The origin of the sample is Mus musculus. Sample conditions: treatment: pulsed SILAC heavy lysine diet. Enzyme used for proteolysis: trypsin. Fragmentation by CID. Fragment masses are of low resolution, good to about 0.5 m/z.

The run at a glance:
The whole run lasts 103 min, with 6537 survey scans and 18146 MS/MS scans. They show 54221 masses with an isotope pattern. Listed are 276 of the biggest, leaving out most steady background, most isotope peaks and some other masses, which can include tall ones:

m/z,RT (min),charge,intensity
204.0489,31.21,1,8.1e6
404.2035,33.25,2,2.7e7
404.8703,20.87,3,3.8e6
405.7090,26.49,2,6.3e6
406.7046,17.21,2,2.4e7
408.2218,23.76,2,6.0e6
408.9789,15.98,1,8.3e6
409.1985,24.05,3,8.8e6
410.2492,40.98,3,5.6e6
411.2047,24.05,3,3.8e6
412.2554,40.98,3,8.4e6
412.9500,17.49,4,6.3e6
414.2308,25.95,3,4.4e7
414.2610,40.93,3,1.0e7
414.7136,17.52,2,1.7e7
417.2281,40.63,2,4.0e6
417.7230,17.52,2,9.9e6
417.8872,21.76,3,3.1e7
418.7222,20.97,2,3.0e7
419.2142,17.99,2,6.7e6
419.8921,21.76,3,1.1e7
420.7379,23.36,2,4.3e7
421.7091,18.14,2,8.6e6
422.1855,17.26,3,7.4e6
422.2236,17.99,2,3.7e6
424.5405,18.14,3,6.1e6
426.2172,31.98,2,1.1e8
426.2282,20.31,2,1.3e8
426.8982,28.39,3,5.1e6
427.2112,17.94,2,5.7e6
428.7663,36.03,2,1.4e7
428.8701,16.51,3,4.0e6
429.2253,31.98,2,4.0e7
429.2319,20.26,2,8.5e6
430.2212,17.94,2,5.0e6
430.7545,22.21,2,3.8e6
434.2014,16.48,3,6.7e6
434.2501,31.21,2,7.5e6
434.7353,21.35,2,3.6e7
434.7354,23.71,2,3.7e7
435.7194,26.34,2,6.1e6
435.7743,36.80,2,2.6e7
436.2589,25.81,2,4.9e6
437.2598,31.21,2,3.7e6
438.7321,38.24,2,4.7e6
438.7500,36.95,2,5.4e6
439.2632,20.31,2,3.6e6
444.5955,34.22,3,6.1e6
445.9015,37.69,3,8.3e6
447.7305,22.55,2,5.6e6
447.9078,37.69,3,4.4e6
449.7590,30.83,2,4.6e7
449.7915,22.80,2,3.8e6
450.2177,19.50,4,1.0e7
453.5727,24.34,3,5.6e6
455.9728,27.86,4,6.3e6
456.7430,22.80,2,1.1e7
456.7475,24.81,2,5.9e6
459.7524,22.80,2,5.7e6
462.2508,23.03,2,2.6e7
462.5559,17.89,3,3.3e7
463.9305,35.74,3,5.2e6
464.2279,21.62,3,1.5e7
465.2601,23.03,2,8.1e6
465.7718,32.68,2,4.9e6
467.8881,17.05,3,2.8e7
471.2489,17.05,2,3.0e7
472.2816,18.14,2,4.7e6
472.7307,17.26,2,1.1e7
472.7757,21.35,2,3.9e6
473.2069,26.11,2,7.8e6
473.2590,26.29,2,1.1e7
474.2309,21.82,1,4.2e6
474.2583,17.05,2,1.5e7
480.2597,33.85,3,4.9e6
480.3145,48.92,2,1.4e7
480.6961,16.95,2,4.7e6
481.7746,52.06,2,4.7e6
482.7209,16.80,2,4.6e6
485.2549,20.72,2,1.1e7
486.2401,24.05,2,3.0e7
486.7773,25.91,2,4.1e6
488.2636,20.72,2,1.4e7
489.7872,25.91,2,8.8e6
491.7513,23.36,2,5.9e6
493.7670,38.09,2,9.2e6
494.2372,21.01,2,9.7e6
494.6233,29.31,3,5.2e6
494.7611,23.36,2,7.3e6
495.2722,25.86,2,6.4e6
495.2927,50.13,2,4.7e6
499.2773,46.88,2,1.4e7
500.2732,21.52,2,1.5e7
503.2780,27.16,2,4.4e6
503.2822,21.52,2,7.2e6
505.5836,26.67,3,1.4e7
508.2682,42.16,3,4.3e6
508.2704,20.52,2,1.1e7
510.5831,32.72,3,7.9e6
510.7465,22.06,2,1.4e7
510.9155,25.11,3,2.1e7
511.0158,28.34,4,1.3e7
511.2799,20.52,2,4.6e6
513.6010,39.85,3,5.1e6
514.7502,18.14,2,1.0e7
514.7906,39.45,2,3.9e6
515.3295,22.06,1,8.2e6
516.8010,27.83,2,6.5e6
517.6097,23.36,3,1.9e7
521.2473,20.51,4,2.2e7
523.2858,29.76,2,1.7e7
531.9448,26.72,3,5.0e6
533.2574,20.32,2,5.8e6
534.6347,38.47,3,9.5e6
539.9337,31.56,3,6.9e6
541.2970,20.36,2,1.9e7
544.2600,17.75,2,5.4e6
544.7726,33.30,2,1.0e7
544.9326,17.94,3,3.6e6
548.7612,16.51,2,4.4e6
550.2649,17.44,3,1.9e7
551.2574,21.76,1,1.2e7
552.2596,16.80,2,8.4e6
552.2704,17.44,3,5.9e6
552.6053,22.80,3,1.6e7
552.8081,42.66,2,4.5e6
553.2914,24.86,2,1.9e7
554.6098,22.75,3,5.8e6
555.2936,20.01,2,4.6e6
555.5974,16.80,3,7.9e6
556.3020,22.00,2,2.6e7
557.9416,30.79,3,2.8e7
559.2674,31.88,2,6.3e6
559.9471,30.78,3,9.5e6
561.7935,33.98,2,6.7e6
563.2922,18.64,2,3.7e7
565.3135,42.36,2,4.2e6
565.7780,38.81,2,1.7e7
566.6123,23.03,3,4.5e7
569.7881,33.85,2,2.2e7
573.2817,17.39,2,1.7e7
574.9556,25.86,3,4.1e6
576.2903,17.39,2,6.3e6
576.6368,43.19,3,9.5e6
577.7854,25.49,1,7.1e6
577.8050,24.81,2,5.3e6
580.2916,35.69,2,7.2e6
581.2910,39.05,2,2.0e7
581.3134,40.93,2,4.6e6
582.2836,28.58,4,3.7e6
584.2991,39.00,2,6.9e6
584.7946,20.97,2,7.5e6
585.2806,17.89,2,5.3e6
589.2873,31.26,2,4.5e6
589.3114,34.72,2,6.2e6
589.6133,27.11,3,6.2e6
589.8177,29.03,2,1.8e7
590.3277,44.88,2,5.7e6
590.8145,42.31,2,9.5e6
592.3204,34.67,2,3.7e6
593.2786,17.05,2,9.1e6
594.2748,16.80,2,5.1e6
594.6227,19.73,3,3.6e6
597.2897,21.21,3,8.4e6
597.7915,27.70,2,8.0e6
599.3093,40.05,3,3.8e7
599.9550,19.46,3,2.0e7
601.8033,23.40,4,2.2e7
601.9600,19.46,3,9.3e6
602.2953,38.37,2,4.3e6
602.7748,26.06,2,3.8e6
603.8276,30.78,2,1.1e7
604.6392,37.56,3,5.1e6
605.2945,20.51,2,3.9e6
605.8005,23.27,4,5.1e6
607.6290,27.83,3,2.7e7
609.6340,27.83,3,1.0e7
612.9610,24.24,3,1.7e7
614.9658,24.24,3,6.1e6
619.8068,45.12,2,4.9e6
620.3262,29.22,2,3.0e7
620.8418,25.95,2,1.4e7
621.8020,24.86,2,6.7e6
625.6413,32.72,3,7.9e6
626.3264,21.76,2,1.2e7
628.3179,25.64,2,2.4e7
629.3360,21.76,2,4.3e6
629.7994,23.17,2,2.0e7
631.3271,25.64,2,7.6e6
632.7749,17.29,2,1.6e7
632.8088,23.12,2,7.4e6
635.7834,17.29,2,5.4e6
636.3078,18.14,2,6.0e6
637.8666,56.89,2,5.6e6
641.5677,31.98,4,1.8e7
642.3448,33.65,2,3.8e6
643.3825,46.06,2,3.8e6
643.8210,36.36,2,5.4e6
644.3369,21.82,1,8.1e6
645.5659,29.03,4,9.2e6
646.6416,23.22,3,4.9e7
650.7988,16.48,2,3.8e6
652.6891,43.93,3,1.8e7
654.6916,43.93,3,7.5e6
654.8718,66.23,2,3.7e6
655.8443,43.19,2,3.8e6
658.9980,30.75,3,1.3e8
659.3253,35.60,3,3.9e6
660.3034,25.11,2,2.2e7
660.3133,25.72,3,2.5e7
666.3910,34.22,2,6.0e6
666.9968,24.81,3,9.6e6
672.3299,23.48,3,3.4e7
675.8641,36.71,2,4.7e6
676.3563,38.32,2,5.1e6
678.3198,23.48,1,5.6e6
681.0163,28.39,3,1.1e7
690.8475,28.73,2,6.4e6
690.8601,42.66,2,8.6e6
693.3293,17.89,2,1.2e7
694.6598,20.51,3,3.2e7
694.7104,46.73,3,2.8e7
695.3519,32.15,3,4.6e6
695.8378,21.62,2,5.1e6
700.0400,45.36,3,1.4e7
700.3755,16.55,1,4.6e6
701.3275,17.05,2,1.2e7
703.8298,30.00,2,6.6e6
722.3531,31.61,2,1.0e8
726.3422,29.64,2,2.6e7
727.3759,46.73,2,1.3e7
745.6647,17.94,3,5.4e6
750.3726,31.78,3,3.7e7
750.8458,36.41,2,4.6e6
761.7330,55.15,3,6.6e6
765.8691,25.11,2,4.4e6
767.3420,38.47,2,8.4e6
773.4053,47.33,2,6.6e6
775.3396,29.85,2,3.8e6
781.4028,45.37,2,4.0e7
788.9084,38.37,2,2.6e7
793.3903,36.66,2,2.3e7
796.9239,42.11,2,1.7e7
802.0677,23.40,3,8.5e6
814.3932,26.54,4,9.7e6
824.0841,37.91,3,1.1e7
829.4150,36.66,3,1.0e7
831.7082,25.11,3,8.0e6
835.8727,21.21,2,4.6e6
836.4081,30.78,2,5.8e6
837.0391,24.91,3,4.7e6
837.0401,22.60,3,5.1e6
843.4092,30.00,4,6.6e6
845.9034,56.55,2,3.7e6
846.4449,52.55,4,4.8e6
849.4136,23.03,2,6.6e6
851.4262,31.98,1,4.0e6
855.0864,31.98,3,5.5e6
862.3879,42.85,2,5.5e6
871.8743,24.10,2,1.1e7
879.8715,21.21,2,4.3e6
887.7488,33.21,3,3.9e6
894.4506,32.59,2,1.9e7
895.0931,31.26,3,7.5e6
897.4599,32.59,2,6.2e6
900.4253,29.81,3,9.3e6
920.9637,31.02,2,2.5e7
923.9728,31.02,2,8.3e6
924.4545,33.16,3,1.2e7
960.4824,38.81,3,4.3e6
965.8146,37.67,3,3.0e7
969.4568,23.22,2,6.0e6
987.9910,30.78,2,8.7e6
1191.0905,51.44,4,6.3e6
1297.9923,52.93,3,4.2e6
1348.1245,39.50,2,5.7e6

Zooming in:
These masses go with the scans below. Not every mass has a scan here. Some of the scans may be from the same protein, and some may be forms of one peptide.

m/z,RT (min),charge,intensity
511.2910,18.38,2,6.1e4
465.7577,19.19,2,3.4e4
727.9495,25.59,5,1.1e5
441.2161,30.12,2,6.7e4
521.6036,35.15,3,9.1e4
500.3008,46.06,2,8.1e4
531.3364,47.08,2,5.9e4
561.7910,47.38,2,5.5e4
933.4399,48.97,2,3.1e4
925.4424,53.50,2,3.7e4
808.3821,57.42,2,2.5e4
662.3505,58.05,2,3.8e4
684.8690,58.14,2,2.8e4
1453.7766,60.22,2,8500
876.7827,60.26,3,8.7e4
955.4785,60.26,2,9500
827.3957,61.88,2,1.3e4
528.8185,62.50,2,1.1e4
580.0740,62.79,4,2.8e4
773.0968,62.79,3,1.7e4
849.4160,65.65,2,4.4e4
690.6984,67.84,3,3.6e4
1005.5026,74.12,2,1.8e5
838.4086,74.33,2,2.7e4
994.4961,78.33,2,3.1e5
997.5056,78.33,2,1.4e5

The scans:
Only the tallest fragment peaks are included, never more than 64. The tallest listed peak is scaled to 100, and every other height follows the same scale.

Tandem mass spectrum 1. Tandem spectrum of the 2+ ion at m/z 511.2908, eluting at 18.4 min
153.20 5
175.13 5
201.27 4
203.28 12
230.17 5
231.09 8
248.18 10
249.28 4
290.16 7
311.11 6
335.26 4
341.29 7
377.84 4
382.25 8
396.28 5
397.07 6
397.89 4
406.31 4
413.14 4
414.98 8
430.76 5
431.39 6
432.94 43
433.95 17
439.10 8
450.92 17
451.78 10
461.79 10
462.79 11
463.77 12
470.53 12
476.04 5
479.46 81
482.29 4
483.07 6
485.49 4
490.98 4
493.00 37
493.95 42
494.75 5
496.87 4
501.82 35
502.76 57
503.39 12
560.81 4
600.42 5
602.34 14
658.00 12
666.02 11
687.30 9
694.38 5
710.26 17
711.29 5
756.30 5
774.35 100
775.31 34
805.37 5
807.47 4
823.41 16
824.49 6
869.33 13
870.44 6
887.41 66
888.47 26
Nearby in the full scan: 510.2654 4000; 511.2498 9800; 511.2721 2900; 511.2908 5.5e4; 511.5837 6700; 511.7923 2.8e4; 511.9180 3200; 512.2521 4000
Suggested sequence: K[Label:13C(6)]LSSAM[Oxidation]SAAK[Label:13C(6)]
Confidence: 98%
Lower-ranked matches: none in contention
From: Malate dehydrogenase, cytoplasmic (Mdh1, P14152)
Peak assignments:
- y1, 153.20
- b2-H2O, 230.17
- b2-NH3, 231.09
- b2, 248.18
- b3, 335.26
- y4, 382.25
- b5, 493.00
- p-H2O++, 501.82
- y7, 687.30
- b7-NH3, 710.26
- b7-NH3 iso1, 711.29
- y8-H2O, 756.30
- y8, 774.35
- y8 iso1, 775.31
- b9, 869.33
- y9, 887.41
- y9 iso1, 888.47

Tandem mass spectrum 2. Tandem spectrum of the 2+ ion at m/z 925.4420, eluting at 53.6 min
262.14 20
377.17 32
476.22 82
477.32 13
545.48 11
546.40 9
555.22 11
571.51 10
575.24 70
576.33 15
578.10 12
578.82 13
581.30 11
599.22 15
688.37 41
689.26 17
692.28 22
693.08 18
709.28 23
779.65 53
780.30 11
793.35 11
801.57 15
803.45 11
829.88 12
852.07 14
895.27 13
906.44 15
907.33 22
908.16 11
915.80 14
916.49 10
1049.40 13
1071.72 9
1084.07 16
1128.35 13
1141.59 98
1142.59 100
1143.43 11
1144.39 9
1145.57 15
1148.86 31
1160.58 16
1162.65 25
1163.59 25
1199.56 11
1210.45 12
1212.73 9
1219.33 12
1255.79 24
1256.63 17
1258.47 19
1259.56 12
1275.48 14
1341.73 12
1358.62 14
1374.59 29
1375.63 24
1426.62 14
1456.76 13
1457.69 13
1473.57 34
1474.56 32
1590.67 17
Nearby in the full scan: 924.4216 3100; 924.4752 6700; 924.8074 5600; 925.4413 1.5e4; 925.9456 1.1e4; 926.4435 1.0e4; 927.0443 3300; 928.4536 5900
Suggested sequence: YEMGNNPENLLVVDSR
Confidence: 99%
Lower-ranked matches: none in contention
From: Desmoglein-1-alpha (Dsg1a, Q61495) (or a close relative)
Peak assignments:
- y2, 262.14
- y3, 377.17
- y4, 476.22
- y4 iso1, 477.32
- y10++, 571.51
- y5, 575.24
- y5 iso1, 576.33
- b5-NH3, 578.10
- y6, 688.37
- y6 iso1, 689.26
- b6-NH3, 692.28
- b6, 709.28
- y14++, 779.65
- y7, 801.57
- a8, 907.33
- p-H2O++, 916.49
- b9, 1049.40
- y10, 1141.59
- b11-NH3, 1258.47
- b11-NH3 iso1, 1259.56
- b11, 1275.48
- b12, 1374.59
- b12 iso1, 1375.63
- y13, 1426.62
- b13, 1473.57
- b13 iso1, 1474.56

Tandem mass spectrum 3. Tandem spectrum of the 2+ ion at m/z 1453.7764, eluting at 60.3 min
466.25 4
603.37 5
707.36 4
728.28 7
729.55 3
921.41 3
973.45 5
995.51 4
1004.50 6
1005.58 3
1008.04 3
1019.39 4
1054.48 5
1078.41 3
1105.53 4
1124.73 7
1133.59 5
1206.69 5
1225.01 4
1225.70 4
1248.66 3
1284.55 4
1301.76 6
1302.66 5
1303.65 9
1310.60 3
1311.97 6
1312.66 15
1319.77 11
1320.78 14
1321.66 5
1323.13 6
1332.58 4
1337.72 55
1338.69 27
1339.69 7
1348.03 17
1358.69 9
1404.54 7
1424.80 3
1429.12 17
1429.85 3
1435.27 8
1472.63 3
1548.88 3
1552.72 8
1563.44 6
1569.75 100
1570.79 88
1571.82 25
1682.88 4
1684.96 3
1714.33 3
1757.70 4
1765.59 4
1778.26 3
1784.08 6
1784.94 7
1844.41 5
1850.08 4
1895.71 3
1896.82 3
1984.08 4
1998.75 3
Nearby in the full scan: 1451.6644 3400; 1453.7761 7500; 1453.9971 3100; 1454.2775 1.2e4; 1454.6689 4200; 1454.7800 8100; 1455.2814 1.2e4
Suggested sequence: VIAPGSSLPTSLTIPNPQETSNVVVTER
Confidence: 90%
Lower-ranked matches: none in contention
From: Desmoglein-1-alpha (Dsg1a, Q61495)
Peak assignments:
- y5, 603.37
- b8-H2O, 707.36
- y9, 1004.50
- y9 iso1, 1005.58
- b12-H2O, 1105.53
- y10, 1133.59
- b13-H2O, 1206.69
- y25-H2O++ or y25-NH3++, 1303.65
- y25++, 1312.66
- b14-H2O, 1319.77
- b14, 1337.72
- b14 iso1, 1338.69
- y26++, 1348.03
- y12, 1358.69
- y13, 1472.63
- b16, 1548.88
- y14-NH3, 1552.72
- y14, 1569.75
- y14 iso1, 1570.79
- y15, 1682.88
- y18, 1984.08

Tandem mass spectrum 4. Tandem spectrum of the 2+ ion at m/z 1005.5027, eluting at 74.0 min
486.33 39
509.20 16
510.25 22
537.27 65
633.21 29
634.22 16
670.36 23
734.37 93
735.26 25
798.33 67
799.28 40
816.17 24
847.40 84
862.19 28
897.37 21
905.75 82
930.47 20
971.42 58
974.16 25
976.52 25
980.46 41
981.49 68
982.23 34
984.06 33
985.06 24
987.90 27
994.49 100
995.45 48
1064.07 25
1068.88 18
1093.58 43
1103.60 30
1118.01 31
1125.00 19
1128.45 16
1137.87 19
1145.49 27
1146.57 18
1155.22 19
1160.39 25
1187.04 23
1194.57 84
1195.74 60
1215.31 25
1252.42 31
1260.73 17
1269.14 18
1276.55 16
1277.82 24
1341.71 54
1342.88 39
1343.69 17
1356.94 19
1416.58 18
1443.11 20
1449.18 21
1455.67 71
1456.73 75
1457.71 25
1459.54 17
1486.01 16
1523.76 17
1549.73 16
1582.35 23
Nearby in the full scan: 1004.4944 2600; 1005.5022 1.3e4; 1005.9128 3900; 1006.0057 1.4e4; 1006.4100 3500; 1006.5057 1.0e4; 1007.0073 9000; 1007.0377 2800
Suggested sequence: EASGPINFTVFLTM[Oxidation]FGEK[Label:13C(6)]
Confidence: 99%
Lower-ranked matches: none in contention
From: Myosin regulatory light chain 11 (Myl11, P97457)
Peak assignments:
- y4, 486.33
- b6-H2O, 537.27
- y5, 633.21
- y5 iso1, 634.22
- y6, 734.37
- y6 iso1, 735.26
- b8-H2O, 798.33
- b8-H2O iso1, 799.28
- y7, 847.40
- y15++, 862.19
- y16++, 905.75
- y8-H2O, 976.52
- y8, 994.49
- y8 iso1, 995.45
- y9, 1093.58
- b11-H2O, 1145.49
- y10, 1194.57
- y10 iso1, 1195.74
- b12, 1276.55
- y11, 1341.71
- y11 iso1, 1342.88
- y12, 1455.67
- y12 iso1, 1456.73

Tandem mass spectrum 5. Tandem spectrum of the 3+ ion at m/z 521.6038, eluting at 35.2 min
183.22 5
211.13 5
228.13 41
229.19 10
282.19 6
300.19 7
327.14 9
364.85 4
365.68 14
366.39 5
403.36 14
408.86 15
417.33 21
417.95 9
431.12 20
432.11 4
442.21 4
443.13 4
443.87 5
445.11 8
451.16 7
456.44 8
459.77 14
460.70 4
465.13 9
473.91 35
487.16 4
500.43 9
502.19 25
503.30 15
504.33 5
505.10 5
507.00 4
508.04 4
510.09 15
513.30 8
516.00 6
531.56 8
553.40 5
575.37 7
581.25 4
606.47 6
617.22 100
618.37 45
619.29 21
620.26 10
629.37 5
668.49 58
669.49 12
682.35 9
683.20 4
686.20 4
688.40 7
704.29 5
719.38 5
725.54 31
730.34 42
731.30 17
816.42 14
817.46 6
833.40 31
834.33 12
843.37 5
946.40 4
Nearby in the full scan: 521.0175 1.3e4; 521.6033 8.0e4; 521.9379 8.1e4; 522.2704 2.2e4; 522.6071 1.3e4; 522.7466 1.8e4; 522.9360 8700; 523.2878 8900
Suggested sequence: LNVK[Label:13C(6)]NEELDAMM[Oxidation]K[Label:13C(6)]
Confidence: 95%
Lower-ranked matches: none in contention
From: Myosin regulatory light chain 11 (Myl11, P97457)
Peak assignments:
- b2-NH3, 211.13
- b2, 228.13
- y2-H2O, 282.19
- y2, 300.19
- b3, 327.14
- y6++, 365.68
- b7++, 417.33
- y3, 431.12
- y3 iso1, 432.11
- b8++, 473.91
- y4, 502.19
- b9++, 531.56
- b5, 575.37
- y5, 617.22
- y5 iso1, 618.37
- y11++, 668.49
- b6, 704.29
- y12++, 725.54
- y6, 730.34
- y6 iso1, 731.30
- b7-NH3, 816.42
- b7-NH3 iso1, 817.46
- b7, 833.40
- b7 iso1, 834.33
- b8, 946.40

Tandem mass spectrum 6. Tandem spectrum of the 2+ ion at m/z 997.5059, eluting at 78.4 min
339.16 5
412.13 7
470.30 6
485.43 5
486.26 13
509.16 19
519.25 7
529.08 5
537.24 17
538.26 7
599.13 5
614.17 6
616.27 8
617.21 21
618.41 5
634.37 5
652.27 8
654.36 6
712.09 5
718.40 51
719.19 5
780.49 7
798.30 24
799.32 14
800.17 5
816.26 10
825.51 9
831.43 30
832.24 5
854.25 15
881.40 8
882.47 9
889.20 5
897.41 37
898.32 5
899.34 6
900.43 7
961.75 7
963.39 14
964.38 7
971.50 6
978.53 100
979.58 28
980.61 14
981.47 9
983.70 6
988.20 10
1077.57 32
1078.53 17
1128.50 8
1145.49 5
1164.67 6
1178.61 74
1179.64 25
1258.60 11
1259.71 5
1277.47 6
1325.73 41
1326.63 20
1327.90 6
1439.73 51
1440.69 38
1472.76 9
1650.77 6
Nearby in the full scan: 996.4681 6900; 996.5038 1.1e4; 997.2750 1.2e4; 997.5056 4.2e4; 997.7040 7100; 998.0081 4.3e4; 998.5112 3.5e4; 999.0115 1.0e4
Relative to scan 4, the neutral mass is about 15.99 Da lighter. Shared peaks include scan 4's y4. Moved by the same mass: that scan's y5 to 617.21, y6 to 718.40, y7 to 831.43, y8 to 978.53, y9 to 1077.57.
Suggested sequence: EASGPINFTVFLTMFGEK[Label:13C(6)]
Confidence: 99%
Lower-ranked matches: none in contention
From: Myosin regulatory light chain 11 (Myl11, P97457)
Peak assignments:
- y3, 339.16
- y4, 486.26
- b6-H2O, 537.24
- y5, 617.21
- b7-NH3, 652.27
- y11-H2O++, 654.36
- y6, 718.40
- b8-H2O, 798.30
- b8, 816.26
- y14++, 825.51
- y7, 831.43
- y7 iso1, 832.24
- y15++, 854.25
- y16++, 897.41
- b9-H2O, 899.34
- b9-NH3, 900.43
- y8, 978.53
- y8 iso1, 979.58
- y9, 1077.57
- y9 iso1, 1078.53
- b11-H2O, 1145.49
- y10, 1178.61
- y10 iso1, 1179.64
- b12-H2O, 1258.60
- y11, 1325.73
- y11 iso1, 1326.63
- y12, 1439.73
- y12 iso1, 1440.69

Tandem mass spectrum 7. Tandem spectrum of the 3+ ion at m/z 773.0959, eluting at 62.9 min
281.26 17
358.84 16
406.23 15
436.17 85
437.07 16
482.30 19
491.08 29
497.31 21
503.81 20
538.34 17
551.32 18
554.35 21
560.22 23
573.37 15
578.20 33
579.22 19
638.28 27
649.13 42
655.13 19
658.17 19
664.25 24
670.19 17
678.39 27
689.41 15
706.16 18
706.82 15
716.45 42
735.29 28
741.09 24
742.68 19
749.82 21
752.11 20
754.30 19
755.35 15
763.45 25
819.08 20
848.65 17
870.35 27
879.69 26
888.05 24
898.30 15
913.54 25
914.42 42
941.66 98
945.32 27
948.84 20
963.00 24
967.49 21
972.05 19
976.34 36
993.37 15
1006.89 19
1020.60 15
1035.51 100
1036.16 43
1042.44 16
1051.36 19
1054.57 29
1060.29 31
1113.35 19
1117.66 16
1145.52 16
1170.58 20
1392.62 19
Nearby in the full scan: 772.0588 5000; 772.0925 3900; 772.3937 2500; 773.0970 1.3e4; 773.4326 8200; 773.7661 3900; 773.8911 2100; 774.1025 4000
Suggested sequence: LK[Label:13C(6)]GADPEDVITGAFK[Label:13C(6)]VLDPEGK[Label:13C(6)]
Confidence: 90%
Lower-ranked matches: none in contention
From: Myosin regulatory light chain 11 (Myl11, P97457)
Peak assignments:
- y4, 436.17
- y4 iso1, 437.07
- b5, 491.08
- y5, 551.32
- a6, 560.22
- b11++, 573.37
- y6, 664.25
- y7, 763.45
- y17++ or b9-NH3, 914.42
- b18++, 941.66
- y19++, 1006.89
- y20++, 1035.51
- b20++, 1054.57
- b11, 1145.52

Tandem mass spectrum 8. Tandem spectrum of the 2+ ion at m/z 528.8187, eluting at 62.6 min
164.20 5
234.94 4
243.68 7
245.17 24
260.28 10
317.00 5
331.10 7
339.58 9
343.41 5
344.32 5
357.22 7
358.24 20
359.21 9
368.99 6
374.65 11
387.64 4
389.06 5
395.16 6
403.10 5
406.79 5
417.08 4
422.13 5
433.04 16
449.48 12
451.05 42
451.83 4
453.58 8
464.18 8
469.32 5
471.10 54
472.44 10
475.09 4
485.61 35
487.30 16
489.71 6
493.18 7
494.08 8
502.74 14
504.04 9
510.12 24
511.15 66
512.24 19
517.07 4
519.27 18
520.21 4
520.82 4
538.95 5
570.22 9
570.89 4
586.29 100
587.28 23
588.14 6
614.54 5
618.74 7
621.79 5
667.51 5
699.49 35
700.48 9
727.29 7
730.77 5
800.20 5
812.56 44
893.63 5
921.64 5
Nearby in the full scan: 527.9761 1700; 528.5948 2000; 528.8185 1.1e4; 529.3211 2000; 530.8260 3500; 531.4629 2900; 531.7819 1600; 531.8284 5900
Suggested sequence: DQ[Deamidated]LIVNLLK
Confidence: 98%
Lower-ranked matches: none in contention
From: L-lactate dehydrogenase A chain (Ldha, P06151)
Peak assignments:
- b2, 245.17
- y2, 260.28
- b3, 358.24
- b4, 471.10
- y4, 487.30
- b5, 570.22
- y5, 586.29
- y5 iso1, 587.28
- y6, 699.49
- y6 iso1, 700.48
- y7, 812.56
- b8-NH3, 893.63

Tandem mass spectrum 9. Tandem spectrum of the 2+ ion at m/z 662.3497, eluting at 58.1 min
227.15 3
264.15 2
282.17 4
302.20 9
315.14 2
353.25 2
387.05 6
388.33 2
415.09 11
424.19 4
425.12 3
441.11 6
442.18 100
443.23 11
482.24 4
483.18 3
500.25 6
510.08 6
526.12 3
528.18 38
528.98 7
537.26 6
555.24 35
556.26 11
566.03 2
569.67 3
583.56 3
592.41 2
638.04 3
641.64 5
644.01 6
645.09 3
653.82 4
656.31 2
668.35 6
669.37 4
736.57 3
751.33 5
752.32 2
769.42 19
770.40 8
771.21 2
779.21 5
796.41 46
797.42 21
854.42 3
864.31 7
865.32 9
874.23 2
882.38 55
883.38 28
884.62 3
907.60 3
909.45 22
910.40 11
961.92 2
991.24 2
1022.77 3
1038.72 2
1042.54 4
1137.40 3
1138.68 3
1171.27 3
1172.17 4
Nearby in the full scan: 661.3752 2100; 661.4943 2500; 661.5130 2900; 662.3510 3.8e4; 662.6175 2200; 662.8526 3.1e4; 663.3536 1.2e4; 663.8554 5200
Suggested sequence: GEDLIQILC[Carbamidomethyl]EK[Label:13C(6)]
Confidence: 99%
Lower-ranked matches: none in contention
From: Hematopoietic progenitor cell antigen CD34 (Cd34, Q64314)
Peak assignments:
- y2-H2O, 264.15
- y2, 282.17
- b3, 302.20
- b4, 415.09
- y3-H2O, 424.19
- y3, 442.18
- y3 iso1, 443.23
- a5, 500.25
- b5, 528.18
- y4-H2O, 537.26
- y4, 555.24
- y4 iso1, 556.26
- b6, 656.31
- y5, 668.35
- b7-H2O, 751.33
- b7, 769.42
- b7 iso1, 770.40
- y6, 796.41
- y6 iso1, 797.42
- a8, 854.42
- b8-NH3, 865.32
- b8, 882.38
- b8 iso1, 883.38
- y7, 909.45
- y7 iso1, 910.40
- b9, 1042.54

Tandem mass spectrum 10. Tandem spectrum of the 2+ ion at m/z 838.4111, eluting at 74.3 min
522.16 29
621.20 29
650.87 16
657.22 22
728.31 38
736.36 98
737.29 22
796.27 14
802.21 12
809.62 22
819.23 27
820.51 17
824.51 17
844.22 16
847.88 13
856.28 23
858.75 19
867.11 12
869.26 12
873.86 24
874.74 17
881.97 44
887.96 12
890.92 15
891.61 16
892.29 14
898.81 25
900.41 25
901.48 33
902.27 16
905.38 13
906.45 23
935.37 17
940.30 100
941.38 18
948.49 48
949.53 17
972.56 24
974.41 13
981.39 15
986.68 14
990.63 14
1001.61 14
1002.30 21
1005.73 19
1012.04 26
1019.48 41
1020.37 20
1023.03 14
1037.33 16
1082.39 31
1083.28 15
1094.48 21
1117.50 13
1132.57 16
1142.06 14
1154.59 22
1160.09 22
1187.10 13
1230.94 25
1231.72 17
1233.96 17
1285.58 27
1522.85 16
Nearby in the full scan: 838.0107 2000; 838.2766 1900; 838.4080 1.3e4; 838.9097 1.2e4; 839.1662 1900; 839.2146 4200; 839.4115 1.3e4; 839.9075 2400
Suggested sequence: DLADELALVDVMEDK
Confidence: 99%
Lower-ranked matches: none in contention
From: L-lactate dehydrogenase A chain (Ldha, P06151)
Peak assignments:
- y4, 522.16
- y5, 621.20
- b6, 657.22
- b7, 728.31
- y6, 736.36
- y6 iso1, 737.29
- b9, 940.30
- b9 iso1, 941.38
- y8, 948.49
- y8 iso1, 949.53
- y9, 1019.48
- y9 iso1, 1020.37
- y10, 1132.57
- b11, 1154.59
- b12, 1285.58

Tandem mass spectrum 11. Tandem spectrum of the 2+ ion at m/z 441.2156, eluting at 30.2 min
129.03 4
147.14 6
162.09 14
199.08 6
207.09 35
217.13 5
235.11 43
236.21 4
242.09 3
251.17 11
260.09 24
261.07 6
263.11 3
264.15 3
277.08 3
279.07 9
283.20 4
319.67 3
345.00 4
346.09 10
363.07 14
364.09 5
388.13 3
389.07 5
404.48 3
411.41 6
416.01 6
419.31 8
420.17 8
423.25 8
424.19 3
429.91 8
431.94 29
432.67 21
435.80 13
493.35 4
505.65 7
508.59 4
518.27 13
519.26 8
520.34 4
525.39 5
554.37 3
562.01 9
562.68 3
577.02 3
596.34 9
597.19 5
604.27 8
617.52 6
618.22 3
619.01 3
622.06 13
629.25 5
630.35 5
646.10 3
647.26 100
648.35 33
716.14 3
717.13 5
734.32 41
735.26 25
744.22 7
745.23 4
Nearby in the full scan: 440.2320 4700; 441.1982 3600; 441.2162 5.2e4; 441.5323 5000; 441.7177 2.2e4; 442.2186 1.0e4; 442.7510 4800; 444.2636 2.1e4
Suggested sequence: FSQ[Deamidated]EEIK
Confidence: 90%
Lower-ranked matches: FSEEELK [5%]
Another sequence also explains some of the peaks.
From: Myosin regulatory light chain 11 (Myl11, P97457) (or a close relative)
Peak assignments, assuming the first:
- y1-H2O, 129.03
- y1, 147.14
- a2, 207.09
- b2-H2O, 217.13
- b2, 235.11
- y2-H2O, 242.09
- y2, 260.09
- b3-H2O, 346.09
- p-H2O++, 431.94
- y4, 518.27
- b5, 622.06
- y5-H2O, 629.25
- y5, 647.26
- y5 iso1, 648.35
- y6, 734.32

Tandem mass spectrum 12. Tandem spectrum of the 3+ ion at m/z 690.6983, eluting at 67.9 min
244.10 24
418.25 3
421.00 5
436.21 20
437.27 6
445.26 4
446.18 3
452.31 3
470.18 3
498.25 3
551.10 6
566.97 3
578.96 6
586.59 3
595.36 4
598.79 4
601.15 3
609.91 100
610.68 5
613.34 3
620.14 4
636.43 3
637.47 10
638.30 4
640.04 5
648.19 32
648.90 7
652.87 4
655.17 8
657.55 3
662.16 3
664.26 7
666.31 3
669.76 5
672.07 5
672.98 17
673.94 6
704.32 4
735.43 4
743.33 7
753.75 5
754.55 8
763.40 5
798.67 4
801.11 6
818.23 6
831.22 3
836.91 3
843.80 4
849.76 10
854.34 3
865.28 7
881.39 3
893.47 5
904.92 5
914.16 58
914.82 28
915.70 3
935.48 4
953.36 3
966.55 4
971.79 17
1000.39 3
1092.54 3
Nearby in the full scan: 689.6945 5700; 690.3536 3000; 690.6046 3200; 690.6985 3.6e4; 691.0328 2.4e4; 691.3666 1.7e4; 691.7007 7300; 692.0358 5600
Compared with scan 7, this peptide measures about 247.19 Da lighter. Recurring here: that scan's y4, y5, y6 and y7. Shifted by that mass: that scan's b5 to 244.10 (b3 here).
Suggested sequence: GADPEDVITGAFK[Label:13C(6)]VLDPEGK[Label:13C(6)]
Confidence: 99%
Lower-ranked matches: none in contention
From: Myosin regulatory light chain 11 (Myl11, P97457)
Peak assignments:
- b3, 244.10
- y4, 436.21
- y4 iso1, 437.27
- b5, 470.18
- y5, 551.10
- y17+++, 609.91
- y12++, 637.47
- y18+++, 648.19
- y6, 664.26
- y7, 763.40
- y15++, 801.11
- y17++, 914.16
- y18++, 971.79

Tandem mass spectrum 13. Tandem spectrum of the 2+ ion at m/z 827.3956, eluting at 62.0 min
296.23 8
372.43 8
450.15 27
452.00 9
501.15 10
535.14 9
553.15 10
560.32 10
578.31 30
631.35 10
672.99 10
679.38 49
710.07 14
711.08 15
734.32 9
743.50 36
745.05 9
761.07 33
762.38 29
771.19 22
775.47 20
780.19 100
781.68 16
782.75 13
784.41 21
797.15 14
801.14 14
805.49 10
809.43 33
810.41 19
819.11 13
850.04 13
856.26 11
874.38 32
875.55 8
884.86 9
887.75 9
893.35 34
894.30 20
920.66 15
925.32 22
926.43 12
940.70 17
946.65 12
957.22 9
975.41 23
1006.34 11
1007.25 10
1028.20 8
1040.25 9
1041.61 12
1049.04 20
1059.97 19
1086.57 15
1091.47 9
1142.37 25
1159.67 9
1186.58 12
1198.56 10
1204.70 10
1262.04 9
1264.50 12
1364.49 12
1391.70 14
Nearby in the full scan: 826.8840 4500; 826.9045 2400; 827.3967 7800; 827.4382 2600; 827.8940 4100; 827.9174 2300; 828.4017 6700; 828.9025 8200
Suggested sequence: Q[Deamidated]FLEELLTTQC[Carbamidomethyl]DR
Confidence: 98%
Lower-ranked matches: none in contention
From: Myosin regulatory light chain 11 (Myl11, P97457)
Peak assignments:
- y3, 450.15
- b4-H2O, 501.15
- y4, 578.31
- y5, 679.38
- b6, 761.07
- y6, 780.19
- b7-H2O, 856.26
- b7, 874.38
- b7 iso1, 875.55
- y7, 893.35
- y7 iso1, 894.30
- b8, 975.41
- y8, 1006.34
- b10-H2O, 1186.58
- b10, 1204.70
- y10, 1264.50
- b11, 1364.49

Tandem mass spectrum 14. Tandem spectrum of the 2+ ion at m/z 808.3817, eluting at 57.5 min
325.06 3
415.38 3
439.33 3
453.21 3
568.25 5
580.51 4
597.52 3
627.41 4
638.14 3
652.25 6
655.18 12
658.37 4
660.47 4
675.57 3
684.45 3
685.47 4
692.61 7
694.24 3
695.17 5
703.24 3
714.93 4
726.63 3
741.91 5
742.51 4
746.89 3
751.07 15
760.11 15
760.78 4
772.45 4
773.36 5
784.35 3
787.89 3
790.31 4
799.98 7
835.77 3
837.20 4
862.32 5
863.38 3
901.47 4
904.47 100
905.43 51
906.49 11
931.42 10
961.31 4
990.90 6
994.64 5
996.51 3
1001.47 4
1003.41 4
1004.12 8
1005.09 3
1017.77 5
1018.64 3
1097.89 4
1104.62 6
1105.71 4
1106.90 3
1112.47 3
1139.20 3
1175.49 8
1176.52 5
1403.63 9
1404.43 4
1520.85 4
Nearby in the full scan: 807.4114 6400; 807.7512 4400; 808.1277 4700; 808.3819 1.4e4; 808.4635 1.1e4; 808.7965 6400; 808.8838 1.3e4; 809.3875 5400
Suggested sequence: VIDLDEEFSDNWK[Label:13C(6)]
Confidence: 60%
Lower-ranked matches: none in contention
From: Desmoglein-1-alpha (Dsg1a, Q61495) (or a close relative), if the peptide is right
Peak assignments:
- y3, 453.21
- y4, 568.25
- y5, 655.18
- b6, 685.47
- y6-H2O, 784.35
- y7, 931.42
- b8, 961.31
- y9, 1175.49
- y9 iso1, 1176.52
- y11, 1403.63
- y11 iso1, 1404.43

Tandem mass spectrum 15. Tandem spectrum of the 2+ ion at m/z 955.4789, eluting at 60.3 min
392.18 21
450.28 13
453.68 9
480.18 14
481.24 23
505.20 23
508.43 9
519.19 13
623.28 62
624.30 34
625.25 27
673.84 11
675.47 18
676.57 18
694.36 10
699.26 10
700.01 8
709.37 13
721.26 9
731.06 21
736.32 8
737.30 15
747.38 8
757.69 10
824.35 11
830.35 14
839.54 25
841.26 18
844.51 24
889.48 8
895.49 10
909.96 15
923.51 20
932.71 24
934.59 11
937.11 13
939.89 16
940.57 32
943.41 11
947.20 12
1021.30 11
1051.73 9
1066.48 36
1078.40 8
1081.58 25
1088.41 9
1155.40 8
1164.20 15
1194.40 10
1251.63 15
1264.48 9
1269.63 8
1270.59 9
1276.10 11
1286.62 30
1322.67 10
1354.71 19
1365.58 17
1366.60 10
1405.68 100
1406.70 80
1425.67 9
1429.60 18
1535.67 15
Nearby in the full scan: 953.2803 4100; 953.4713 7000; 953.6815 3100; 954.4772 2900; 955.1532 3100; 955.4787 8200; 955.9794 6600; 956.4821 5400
Suggested sequence: YVLEPEISFTADSSFAK[Label:13C(6)]
Confidence: 45%
Lower-ranked matches: none in contention
From: UDP-glucose:glycoprotein glucosyltransferase 1 (Uggt1, Q6P5E4), if the peptide is right
Peak assignments:
- b4, 505.20
- y15++, 824.35
- b7, 844.51
- y10, 1066.48
- b9, 1078.40
- b12, 1365.58
- b12 iso1, 1366.60
- y13, 1405.68
- y13 iso1, 1406.70

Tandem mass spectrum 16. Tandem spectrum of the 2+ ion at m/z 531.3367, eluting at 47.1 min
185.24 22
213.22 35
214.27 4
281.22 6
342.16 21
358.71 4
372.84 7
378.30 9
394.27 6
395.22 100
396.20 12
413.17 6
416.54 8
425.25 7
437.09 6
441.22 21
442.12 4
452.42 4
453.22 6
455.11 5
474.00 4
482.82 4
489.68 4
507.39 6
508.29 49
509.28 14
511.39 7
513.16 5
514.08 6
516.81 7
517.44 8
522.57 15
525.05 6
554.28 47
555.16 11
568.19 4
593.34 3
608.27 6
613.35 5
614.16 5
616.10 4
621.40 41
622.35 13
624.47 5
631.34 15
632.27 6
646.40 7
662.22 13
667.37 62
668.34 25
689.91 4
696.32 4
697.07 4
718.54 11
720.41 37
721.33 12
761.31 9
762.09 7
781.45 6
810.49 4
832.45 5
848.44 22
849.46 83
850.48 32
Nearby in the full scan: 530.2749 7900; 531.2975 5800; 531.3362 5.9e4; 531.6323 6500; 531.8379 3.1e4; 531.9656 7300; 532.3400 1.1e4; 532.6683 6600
Suggested sequence: VLEVLLNQK[Label:13C(6)]
Confidence: 99%
Lower-ranked matches: none in contention
From: Sushi domain-containing protein 2 (Susd2, Q9DBX3)
Peak assignments:
- a2, 185.24
- b2, 213.22
- y2, 281.22
- b3, 342.16
- y3, 395.22
- y3 iso1, 396.20
- y7++, 425.25
- b4, 441.22
- b4 iso1, 442.12
- y4, 508.29
- y4 iso1, 509.28
- p-H2O++, 522.57
- b5, 554.28
- b5 iso1, 555.16
- y5, 621.40
- y5 iso1, 622.35
- b6, 667.37
- b6 iso1, 668.34
- y6, 720.41
- y6 iso1, 721.33
- b7, 781.45
- y7-NH3, 832.45
- y7, 849.46
- y7 iso1, 850.48

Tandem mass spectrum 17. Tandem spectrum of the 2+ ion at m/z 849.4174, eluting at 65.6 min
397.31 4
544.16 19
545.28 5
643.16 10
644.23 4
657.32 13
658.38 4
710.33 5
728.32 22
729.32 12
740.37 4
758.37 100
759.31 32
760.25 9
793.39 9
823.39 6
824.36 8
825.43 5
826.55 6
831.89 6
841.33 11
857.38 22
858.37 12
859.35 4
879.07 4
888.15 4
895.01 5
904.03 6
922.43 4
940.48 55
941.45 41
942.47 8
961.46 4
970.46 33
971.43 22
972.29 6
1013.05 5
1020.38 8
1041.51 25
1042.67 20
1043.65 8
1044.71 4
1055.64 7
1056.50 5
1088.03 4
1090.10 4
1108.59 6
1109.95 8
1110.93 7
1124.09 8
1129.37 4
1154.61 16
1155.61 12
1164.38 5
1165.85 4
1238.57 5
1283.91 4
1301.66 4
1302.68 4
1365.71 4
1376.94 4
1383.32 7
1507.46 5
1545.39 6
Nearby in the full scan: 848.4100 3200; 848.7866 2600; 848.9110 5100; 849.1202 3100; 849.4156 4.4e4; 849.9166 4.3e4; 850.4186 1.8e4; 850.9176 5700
Against scan 10, this peptide measures about 22.01 Da heavier. The peaks in common include that scan's b6, b7 and b9. Moved by the same mass: scan 10's y5 to 643.16, y6 to 758.37, y8 to 970.46, y9 to 1041.51.
Suggested sequence: DLADELALVDVM[Oxidation]EDK[Label:13C(6)]
Confidence: 99%
Lower-ranked matches: none in contention
From: L-lactate dehydrogenase A chain (Ldha, P06151)
Peak assignments:
- b5 or y4, 544.16
- y5, 643.16
- y5 iso1, 644.23
- b6, 657.32
- b6 iso1, 658.38
- b7-H2O, 710.33
- b7, 728.32
- b7 iso1, 729.32
- y6-H2O, 740.37
- y6, 758.37
- y6 iso1, 759.31
- b8-H2O, 823.39
- b8-NH3, 824.36
- b8-NH3 iso1, 825.43
- b8, 841.33
- y7, 857.38
- y7 iso1, 858.37
- b9-H2O, 922.43
- b9, 940.48
- b9 iso1, 941.45
- y8, 970.46
- y8 iso1, 971.43
- y9, 1041.51
- y9 iso1, 1042.67
- b10, 1055.64
- b10 iso1, 1056.50
- y10 or b11, 1154.61
- b12, 1301.66

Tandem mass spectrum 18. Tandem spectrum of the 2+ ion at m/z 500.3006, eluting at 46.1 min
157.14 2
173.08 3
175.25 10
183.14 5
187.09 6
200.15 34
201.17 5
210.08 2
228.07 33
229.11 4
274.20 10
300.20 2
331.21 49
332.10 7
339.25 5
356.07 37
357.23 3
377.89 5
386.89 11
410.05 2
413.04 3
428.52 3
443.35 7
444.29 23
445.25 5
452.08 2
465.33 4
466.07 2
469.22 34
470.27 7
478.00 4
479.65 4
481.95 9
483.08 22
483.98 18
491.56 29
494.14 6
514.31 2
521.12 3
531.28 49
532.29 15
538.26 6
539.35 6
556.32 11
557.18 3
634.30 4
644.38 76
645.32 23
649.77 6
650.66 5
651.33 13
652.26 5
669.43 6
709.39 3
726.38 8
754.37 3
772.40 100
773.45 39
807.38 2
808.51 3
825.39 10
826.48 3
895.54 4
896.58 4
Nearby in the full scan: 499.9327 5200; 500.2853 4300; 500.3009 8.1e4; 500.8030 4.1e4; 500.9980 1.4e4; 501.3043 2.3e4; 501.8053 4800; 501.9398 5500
Suggested sequence: NLQLSIGVR
Confidence: 99%
Lower-ranked matches: none in contention
From: Desmoglein-1-alpha (Dsg1a, Q61495) (or a close relative)
Peak assignments:
- y1-H2O, 157.14
- y1, 175.25
- a2, 200.15
- b2-H2O, 210.08
- b2, 228.07
- y2, 274.20
- y3, 331.21
- b3-NH3, 339.25
- b3, 356.07
- b3 iso1, 357.23
- y7++, 386.89
- y4, 444.29
- y4 iso1, 445.25
- b4, 469.22
- b4 iso1, 470.27
- p-H2O++, 491.56
- y5-NH3, 514.31
- y5, 531.28
- y5 iso1, 532.29
- b5-H2O, 538.26
- b5-NH3, 539.35
- b5, 556.32
- b5 iso1, 557.18
- y6, 644.38
- y6 iso1, 645.32
- b6-H2O, 651.33
- b6, 669.43
- b7-NH3, 709.39
- b7, 726.38
- y7-H2O, 754.37
- y7, 772.40
- y7 iso1, 773.45
- b8-H2O, 807.38
- b8-NH3, 808.51
- b8, 825.39
- b8 iso1, 826.48

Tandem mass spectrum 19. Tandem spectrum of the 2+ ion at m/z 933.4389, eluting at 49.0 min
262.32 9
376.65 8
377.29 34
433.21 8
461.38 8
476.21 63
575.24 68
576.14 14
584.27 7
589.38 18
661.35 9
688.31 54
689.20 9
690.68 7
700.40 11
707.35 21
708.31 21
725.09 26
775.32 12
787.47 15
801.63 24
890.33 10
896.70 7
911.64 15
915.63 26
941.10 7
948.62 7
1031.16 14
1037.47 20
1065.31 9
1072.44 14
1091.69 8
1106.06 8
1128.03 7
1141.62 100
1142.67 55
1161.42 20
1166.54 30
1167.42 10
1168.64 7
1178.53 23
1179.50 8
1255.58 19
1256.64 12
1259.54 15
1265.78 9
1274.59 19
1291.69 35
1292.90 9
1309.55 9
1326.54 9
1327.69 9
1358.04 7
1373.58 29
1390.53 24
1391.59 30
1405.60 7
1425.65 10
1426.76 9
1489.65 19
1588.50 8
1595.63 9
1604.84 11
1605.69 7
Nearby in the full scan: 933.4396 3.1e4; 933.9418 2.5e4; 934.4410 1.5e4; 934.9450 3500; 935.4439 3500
Relative to scan 2, the neutral mass is about 15.99 Da heavier. Recurring here: scan 2's y2, y3, y4, y5, y6, y7 and y10. Moved by the same mass: scan 2's b6 to 725.09, b9 to 1065.31, b11 to 1291.69, b12 to 1390.53, b13 to 1489.65.
Suggested sequence: YEM[Oxidation]GNNPENLLVVDSR
Confidence: 99%
Lower-ranked matches: none in contention
From: Desmoglein-1-alpha (Dsg1a, Q61495) (or a close relative)
Peak assignments:
- y2, 262.32
- y3, 377.29
- y4, 476.21
- y5, 575.24
- y5 iso1, 576.14
- y6, 688.31
- y6 iso1, 689.20
- b6-H2O, 707.35
- b6-NH3, 708.31
- b6, 725.09
- y14++, 787.47
- y7, 801.63
- y8, 915.63
- b9, 1065.31
- y10, 1141.62
- y10 iso1, 1142.67
- b10-NH3, 1161.42
- b10, 1178.53
- b10 iso1, 1179.50
- y11, 1255.58
- y11 iso1, 1256.64
- b11-NH3, 1274.59
- b11, 1291.69
- b12-NH3, 1373.58
- b12, 1390.53
- b13, 1489.65
- b14, 1604.84
- b14 iso1, 1605.69

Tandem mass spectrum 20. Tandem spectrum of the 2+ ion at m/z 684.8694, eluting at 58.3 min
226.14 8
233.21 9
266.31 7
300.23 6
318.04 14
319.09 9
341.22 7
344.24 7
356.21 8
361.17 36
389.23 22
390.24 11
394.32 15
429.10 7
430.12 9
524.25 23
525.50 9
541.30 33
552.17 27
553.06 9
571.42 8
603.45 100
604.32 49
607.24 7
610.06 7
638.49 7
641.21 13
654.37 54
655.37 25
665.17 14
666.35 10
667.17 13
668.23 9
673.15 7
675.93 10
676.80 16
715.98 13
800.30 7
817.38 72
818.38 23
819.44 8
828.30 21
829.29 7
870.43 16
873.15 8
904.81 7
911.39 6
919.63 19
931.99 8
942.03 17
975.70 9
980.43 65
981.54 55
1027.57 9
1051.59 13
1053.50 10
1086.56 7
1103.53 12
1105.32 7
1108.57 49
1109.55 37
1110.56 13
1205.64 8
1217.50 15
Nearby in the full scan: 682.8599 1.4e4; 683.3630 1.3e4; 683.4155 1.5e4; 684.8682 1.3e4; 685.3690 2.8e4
Suggested sequence: YPGAYYIFQIK[Label:13C(6)]
Confidence: 99%
Lower-ranked matches: none in contention
From: Fibulin-5 (Fbln5, Q9WVH9)
Peak assignments:
- a2, 233.21
- y2, 266.31
- b3, 318.04
- a4, 361.17
- b4, 389.23
- y3, 394.32
- y4-NH3, 524.25
- y4, 541.30
- b5, 552.17
- b5 iso1, 553.06
- y10++, 603.45
- y5, 654.37
- y5 iso1, 655.37
- p-H2O++, 675.93
- y6, 817.38
- y6 iso1, 818.38
- b7, 828.30
- b7 iso1, 829.29
- y7, 980.43
- y8, 1051.59
- b9-NH3, 1086.56
- b9, 1103.53
- y9, 1108.57
- y9 iso1, 1109.55
- y10, 1205.64

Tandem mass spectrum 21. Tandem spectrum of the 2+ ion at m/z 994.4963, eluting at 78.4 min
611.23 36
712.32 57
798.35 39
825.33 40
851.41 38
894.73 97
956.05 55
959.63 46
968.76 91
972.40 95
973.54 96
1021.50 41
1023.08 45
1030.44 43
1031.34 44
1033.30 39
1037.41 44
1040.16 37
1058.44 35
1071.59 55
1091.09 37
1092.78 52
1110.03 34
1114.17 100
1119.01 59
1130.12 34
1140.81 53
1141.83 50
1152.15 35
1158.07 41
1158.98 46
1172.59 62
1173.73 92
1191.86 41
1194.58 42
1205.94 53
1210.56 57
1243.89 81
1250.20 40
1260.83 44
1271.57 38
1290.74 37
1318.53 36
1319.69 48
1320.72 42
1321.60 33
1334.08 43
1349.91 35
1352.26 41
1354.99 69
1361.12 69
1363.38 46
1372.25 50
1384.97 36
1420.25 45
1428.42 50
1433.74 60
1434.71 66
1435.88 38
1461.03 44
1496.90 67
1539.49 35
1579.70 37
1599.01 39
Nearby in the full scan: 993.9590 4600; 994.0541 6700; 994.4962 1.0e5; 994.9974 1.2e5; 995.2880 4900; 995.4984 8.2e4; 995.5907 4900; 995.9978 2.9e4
Compared with scan 6, this peptide measures about 6.02 Da lighter. Shifted by that mass: that scan's y5 to 611.23, y6 to 712.32, y7 to 825.33, y8 to 972.40, y9 to 1071.59.
Suggested sequence: EASGPINFTVFLTMFGEK
Confidence: 99%
Lower-ranked matches: none in contention
From: Myosin regulatory light chain 11 (Myl11, P97457)
Peak assignments:
- y5, 611.23
- y6, 712.32
- b8-H2O, 798.35
- y7, 825.33
- y8, 972.40
- y9, 1071.59
- y10, 1172.59
- y11, 1319.69
- y11 iso1, 1320.72
- y12, 1433.74
- y12 iso1, 1434.71

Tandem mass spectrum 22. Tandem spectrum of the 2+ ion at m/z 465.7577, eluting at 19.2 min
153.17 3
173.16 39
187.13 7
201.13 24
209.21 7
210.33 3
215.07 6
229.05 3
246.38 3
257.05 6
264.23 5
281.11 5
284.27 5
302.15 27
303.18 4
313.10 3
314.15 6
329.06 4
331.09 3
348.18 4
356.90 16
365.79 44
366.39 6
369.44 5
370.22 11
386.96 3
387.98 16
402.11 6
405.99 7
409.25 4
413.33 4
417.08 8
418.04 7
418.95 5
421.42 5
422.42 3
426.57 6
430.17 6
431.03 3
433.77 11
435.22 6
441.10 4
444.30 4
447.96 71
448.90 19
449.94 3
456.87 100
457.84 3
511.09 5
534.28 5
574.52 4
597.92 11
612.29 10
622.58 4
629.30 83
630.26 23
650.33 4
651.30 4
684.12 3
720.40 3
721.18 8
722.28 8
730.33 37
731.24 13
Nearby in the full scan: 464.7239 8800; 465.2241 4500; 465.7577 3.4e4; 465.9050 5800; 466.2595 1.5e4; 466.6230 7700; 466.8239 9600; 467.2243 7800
Suggested sequence: SLTPNHQK[Label:13C(6)]
Confidence: 99%
Lower-ranked matches: none in contention
From: Caveolae-associated protein 2 (Cavin2, Q63918)
Peak assignments:
- y1, 153.17
- a2, 173.16
- b2, 201.13
- y2, 281.11
- b3, 302.15
- y6-H2O++, 356.90
- y6++, 365.79
- p-H2O++, 456.87
- y5-NH3, 612.29
- y5, 629.30
- y5 iso1, 630.26
- b6, 650.33
- y6, 730.33
- y6 iso1, 731.24

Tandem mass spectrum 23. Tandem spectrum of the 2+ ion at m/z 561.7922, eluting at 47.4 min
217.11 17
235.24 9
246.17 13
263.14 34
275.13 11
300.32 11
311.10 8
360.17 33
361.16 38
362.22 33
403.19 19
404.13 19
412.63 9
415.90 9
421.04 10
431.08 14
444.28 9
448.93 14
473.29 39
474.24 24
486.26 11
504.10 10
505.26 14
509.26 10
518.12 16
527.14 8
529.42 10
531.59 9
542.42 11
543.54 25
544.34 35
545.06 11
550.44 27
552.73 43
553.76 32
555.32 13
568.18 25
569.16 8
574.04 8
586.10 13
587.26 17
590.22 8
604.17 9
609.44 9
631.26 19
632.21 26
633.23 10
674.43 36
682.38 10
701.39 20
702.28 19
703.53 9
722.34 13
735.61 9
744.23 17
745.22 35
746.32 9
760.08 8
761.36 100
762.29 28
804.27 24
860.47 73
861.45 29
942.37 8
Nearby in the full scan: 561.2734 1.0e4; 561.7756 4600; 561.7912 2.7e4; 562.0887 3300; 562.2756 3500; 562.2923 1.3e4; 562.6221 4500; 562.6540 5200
Suggested sequence: FDVSSTSVFK[Label:13C(6)]
Confidence: 90%
Lower-ranked matches: none in contention
From: Protein Niban 2 (Niban2, Q8R1F1)
Peak assignments:
- b2, 263.14
- y2, 300.32
- y4, 486.26
- p-H2O++, 552.73
- y5, 587.26
- y6, 674.43
- y7, 761.36
- y7 iso1, 762.29
- y8, 860.47
- y8 iso1, 861.45

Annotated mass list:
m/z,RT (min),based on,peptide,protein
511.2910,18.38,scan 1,K[Label:13C(6)]LSSAM[Oxidation]SAAK[Label:13C(6)],Mdh1
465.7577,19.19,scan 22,SLTPNHQK[Label:13C(6)],Cavin2
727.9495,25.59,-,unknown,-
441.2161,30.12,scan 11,FSQ[Deamidated]EEIK,Myl11 (or a close relative)
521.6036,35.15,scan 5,LNVK[Label:13C(6)]NEELDAMM[Oxidation]K[Label:13C(6)],Myl11
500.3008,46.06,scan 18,NLQLSIGVR,Dsg1a (or a close relative)
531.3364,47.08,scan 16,VLEVLLNQK[Label:13C(6)],Susd2
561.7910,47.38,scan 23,FDVSSTSVFK[Label:13C(6)],Niban2
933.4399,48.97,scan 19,YEM[Oxidation]GNNPENLLVVDSR,Dsg1a (or a close relative)
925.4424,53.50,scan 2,YEMGNNPENLLVVDSR,Dsg1a (or a close relative)
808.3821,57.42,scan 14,VIDLDEEFSDNWK[Label:13C(6)] (uncertain),"Dsg1a (or a close relative), if the peptide is right"
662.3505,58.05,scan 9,GEDLIQILC[Carbamidomethyl]EK[Label:13C(6)],Cd34
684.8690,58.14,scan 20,YPGAYYIFQIK[Label:13C(6)],Fbln5
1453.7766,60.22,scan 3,VIAPGSSLPTSLTIPNPQETSNVVVTER,Dsg1a
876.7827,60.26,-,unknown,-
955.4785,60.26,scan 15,YVLEPEISFTADSSFAK[Label:13C(6)] (only a guess),"Uggt1, if the peptide is right"
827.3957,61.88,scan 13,Q[Deamidated]FLEELLTTQC[Carbamidomethyl]DR,Myl11
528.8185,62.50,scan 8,DQ[Deamidated]LIVNLLK,Ldha
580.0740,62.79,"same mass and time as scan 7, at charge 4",LK[Label:13C(6)]GADPEDVITGAFK[Label:13C(6)]VLDPEGK[Label:13C(6)],Myl11
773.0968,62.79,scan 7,LK[Label:13C(6)]GADPEDVITGAFK[Label:13C(6)]VLDPEGK[Label:13C(6)],Myl11
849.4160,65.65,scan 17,DLADELALVDVM[Oxidation]EDK[Label:13C(6)],Ldha
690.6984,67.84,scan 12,GADPEDVITGAFK[Label:13C(6)]VLDPEGK[Label:13C(6)],Myl11
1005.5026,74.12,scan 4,EASGPINFTVFLTM[Oxidation]FGEK[Label:13C(6)],Myl11
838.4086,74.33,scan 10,DLADELALVDVMEDK,Ldha
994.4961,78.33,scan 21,EASGPINFTVFLTMFGEK,Myl11
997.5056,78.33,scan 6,EASGPINFTVFLTMFGEK[Label:13C(6)],Myl11

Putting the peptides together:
- Scans 2, 3, 18 and 19: 3 peptides of Desmoglein-1-alpha (Dsg1a, Q61495). These scans cover residues 344-352, 423-438 and 917-944 of its 1057 residues. 2 of the peptides could also come from a close relative. Scan 14 may belong here too.
- Scans 4, 5, 6, 7, 11, 12, 13 and 21: 6 peptides of Myosin regulatory light chain 11 (Myl11, P97457). These scans cover residues 60-112 and 118-137 of its 169 residues. 1 of the peptides could also come from a close relative.
- Scans 8, 10 and 17: 2 peptides of L-lactate dehydrogenase A chain (Ldha, P06151). These scans cover residues 6-14 and 43-57 of its 332 residues.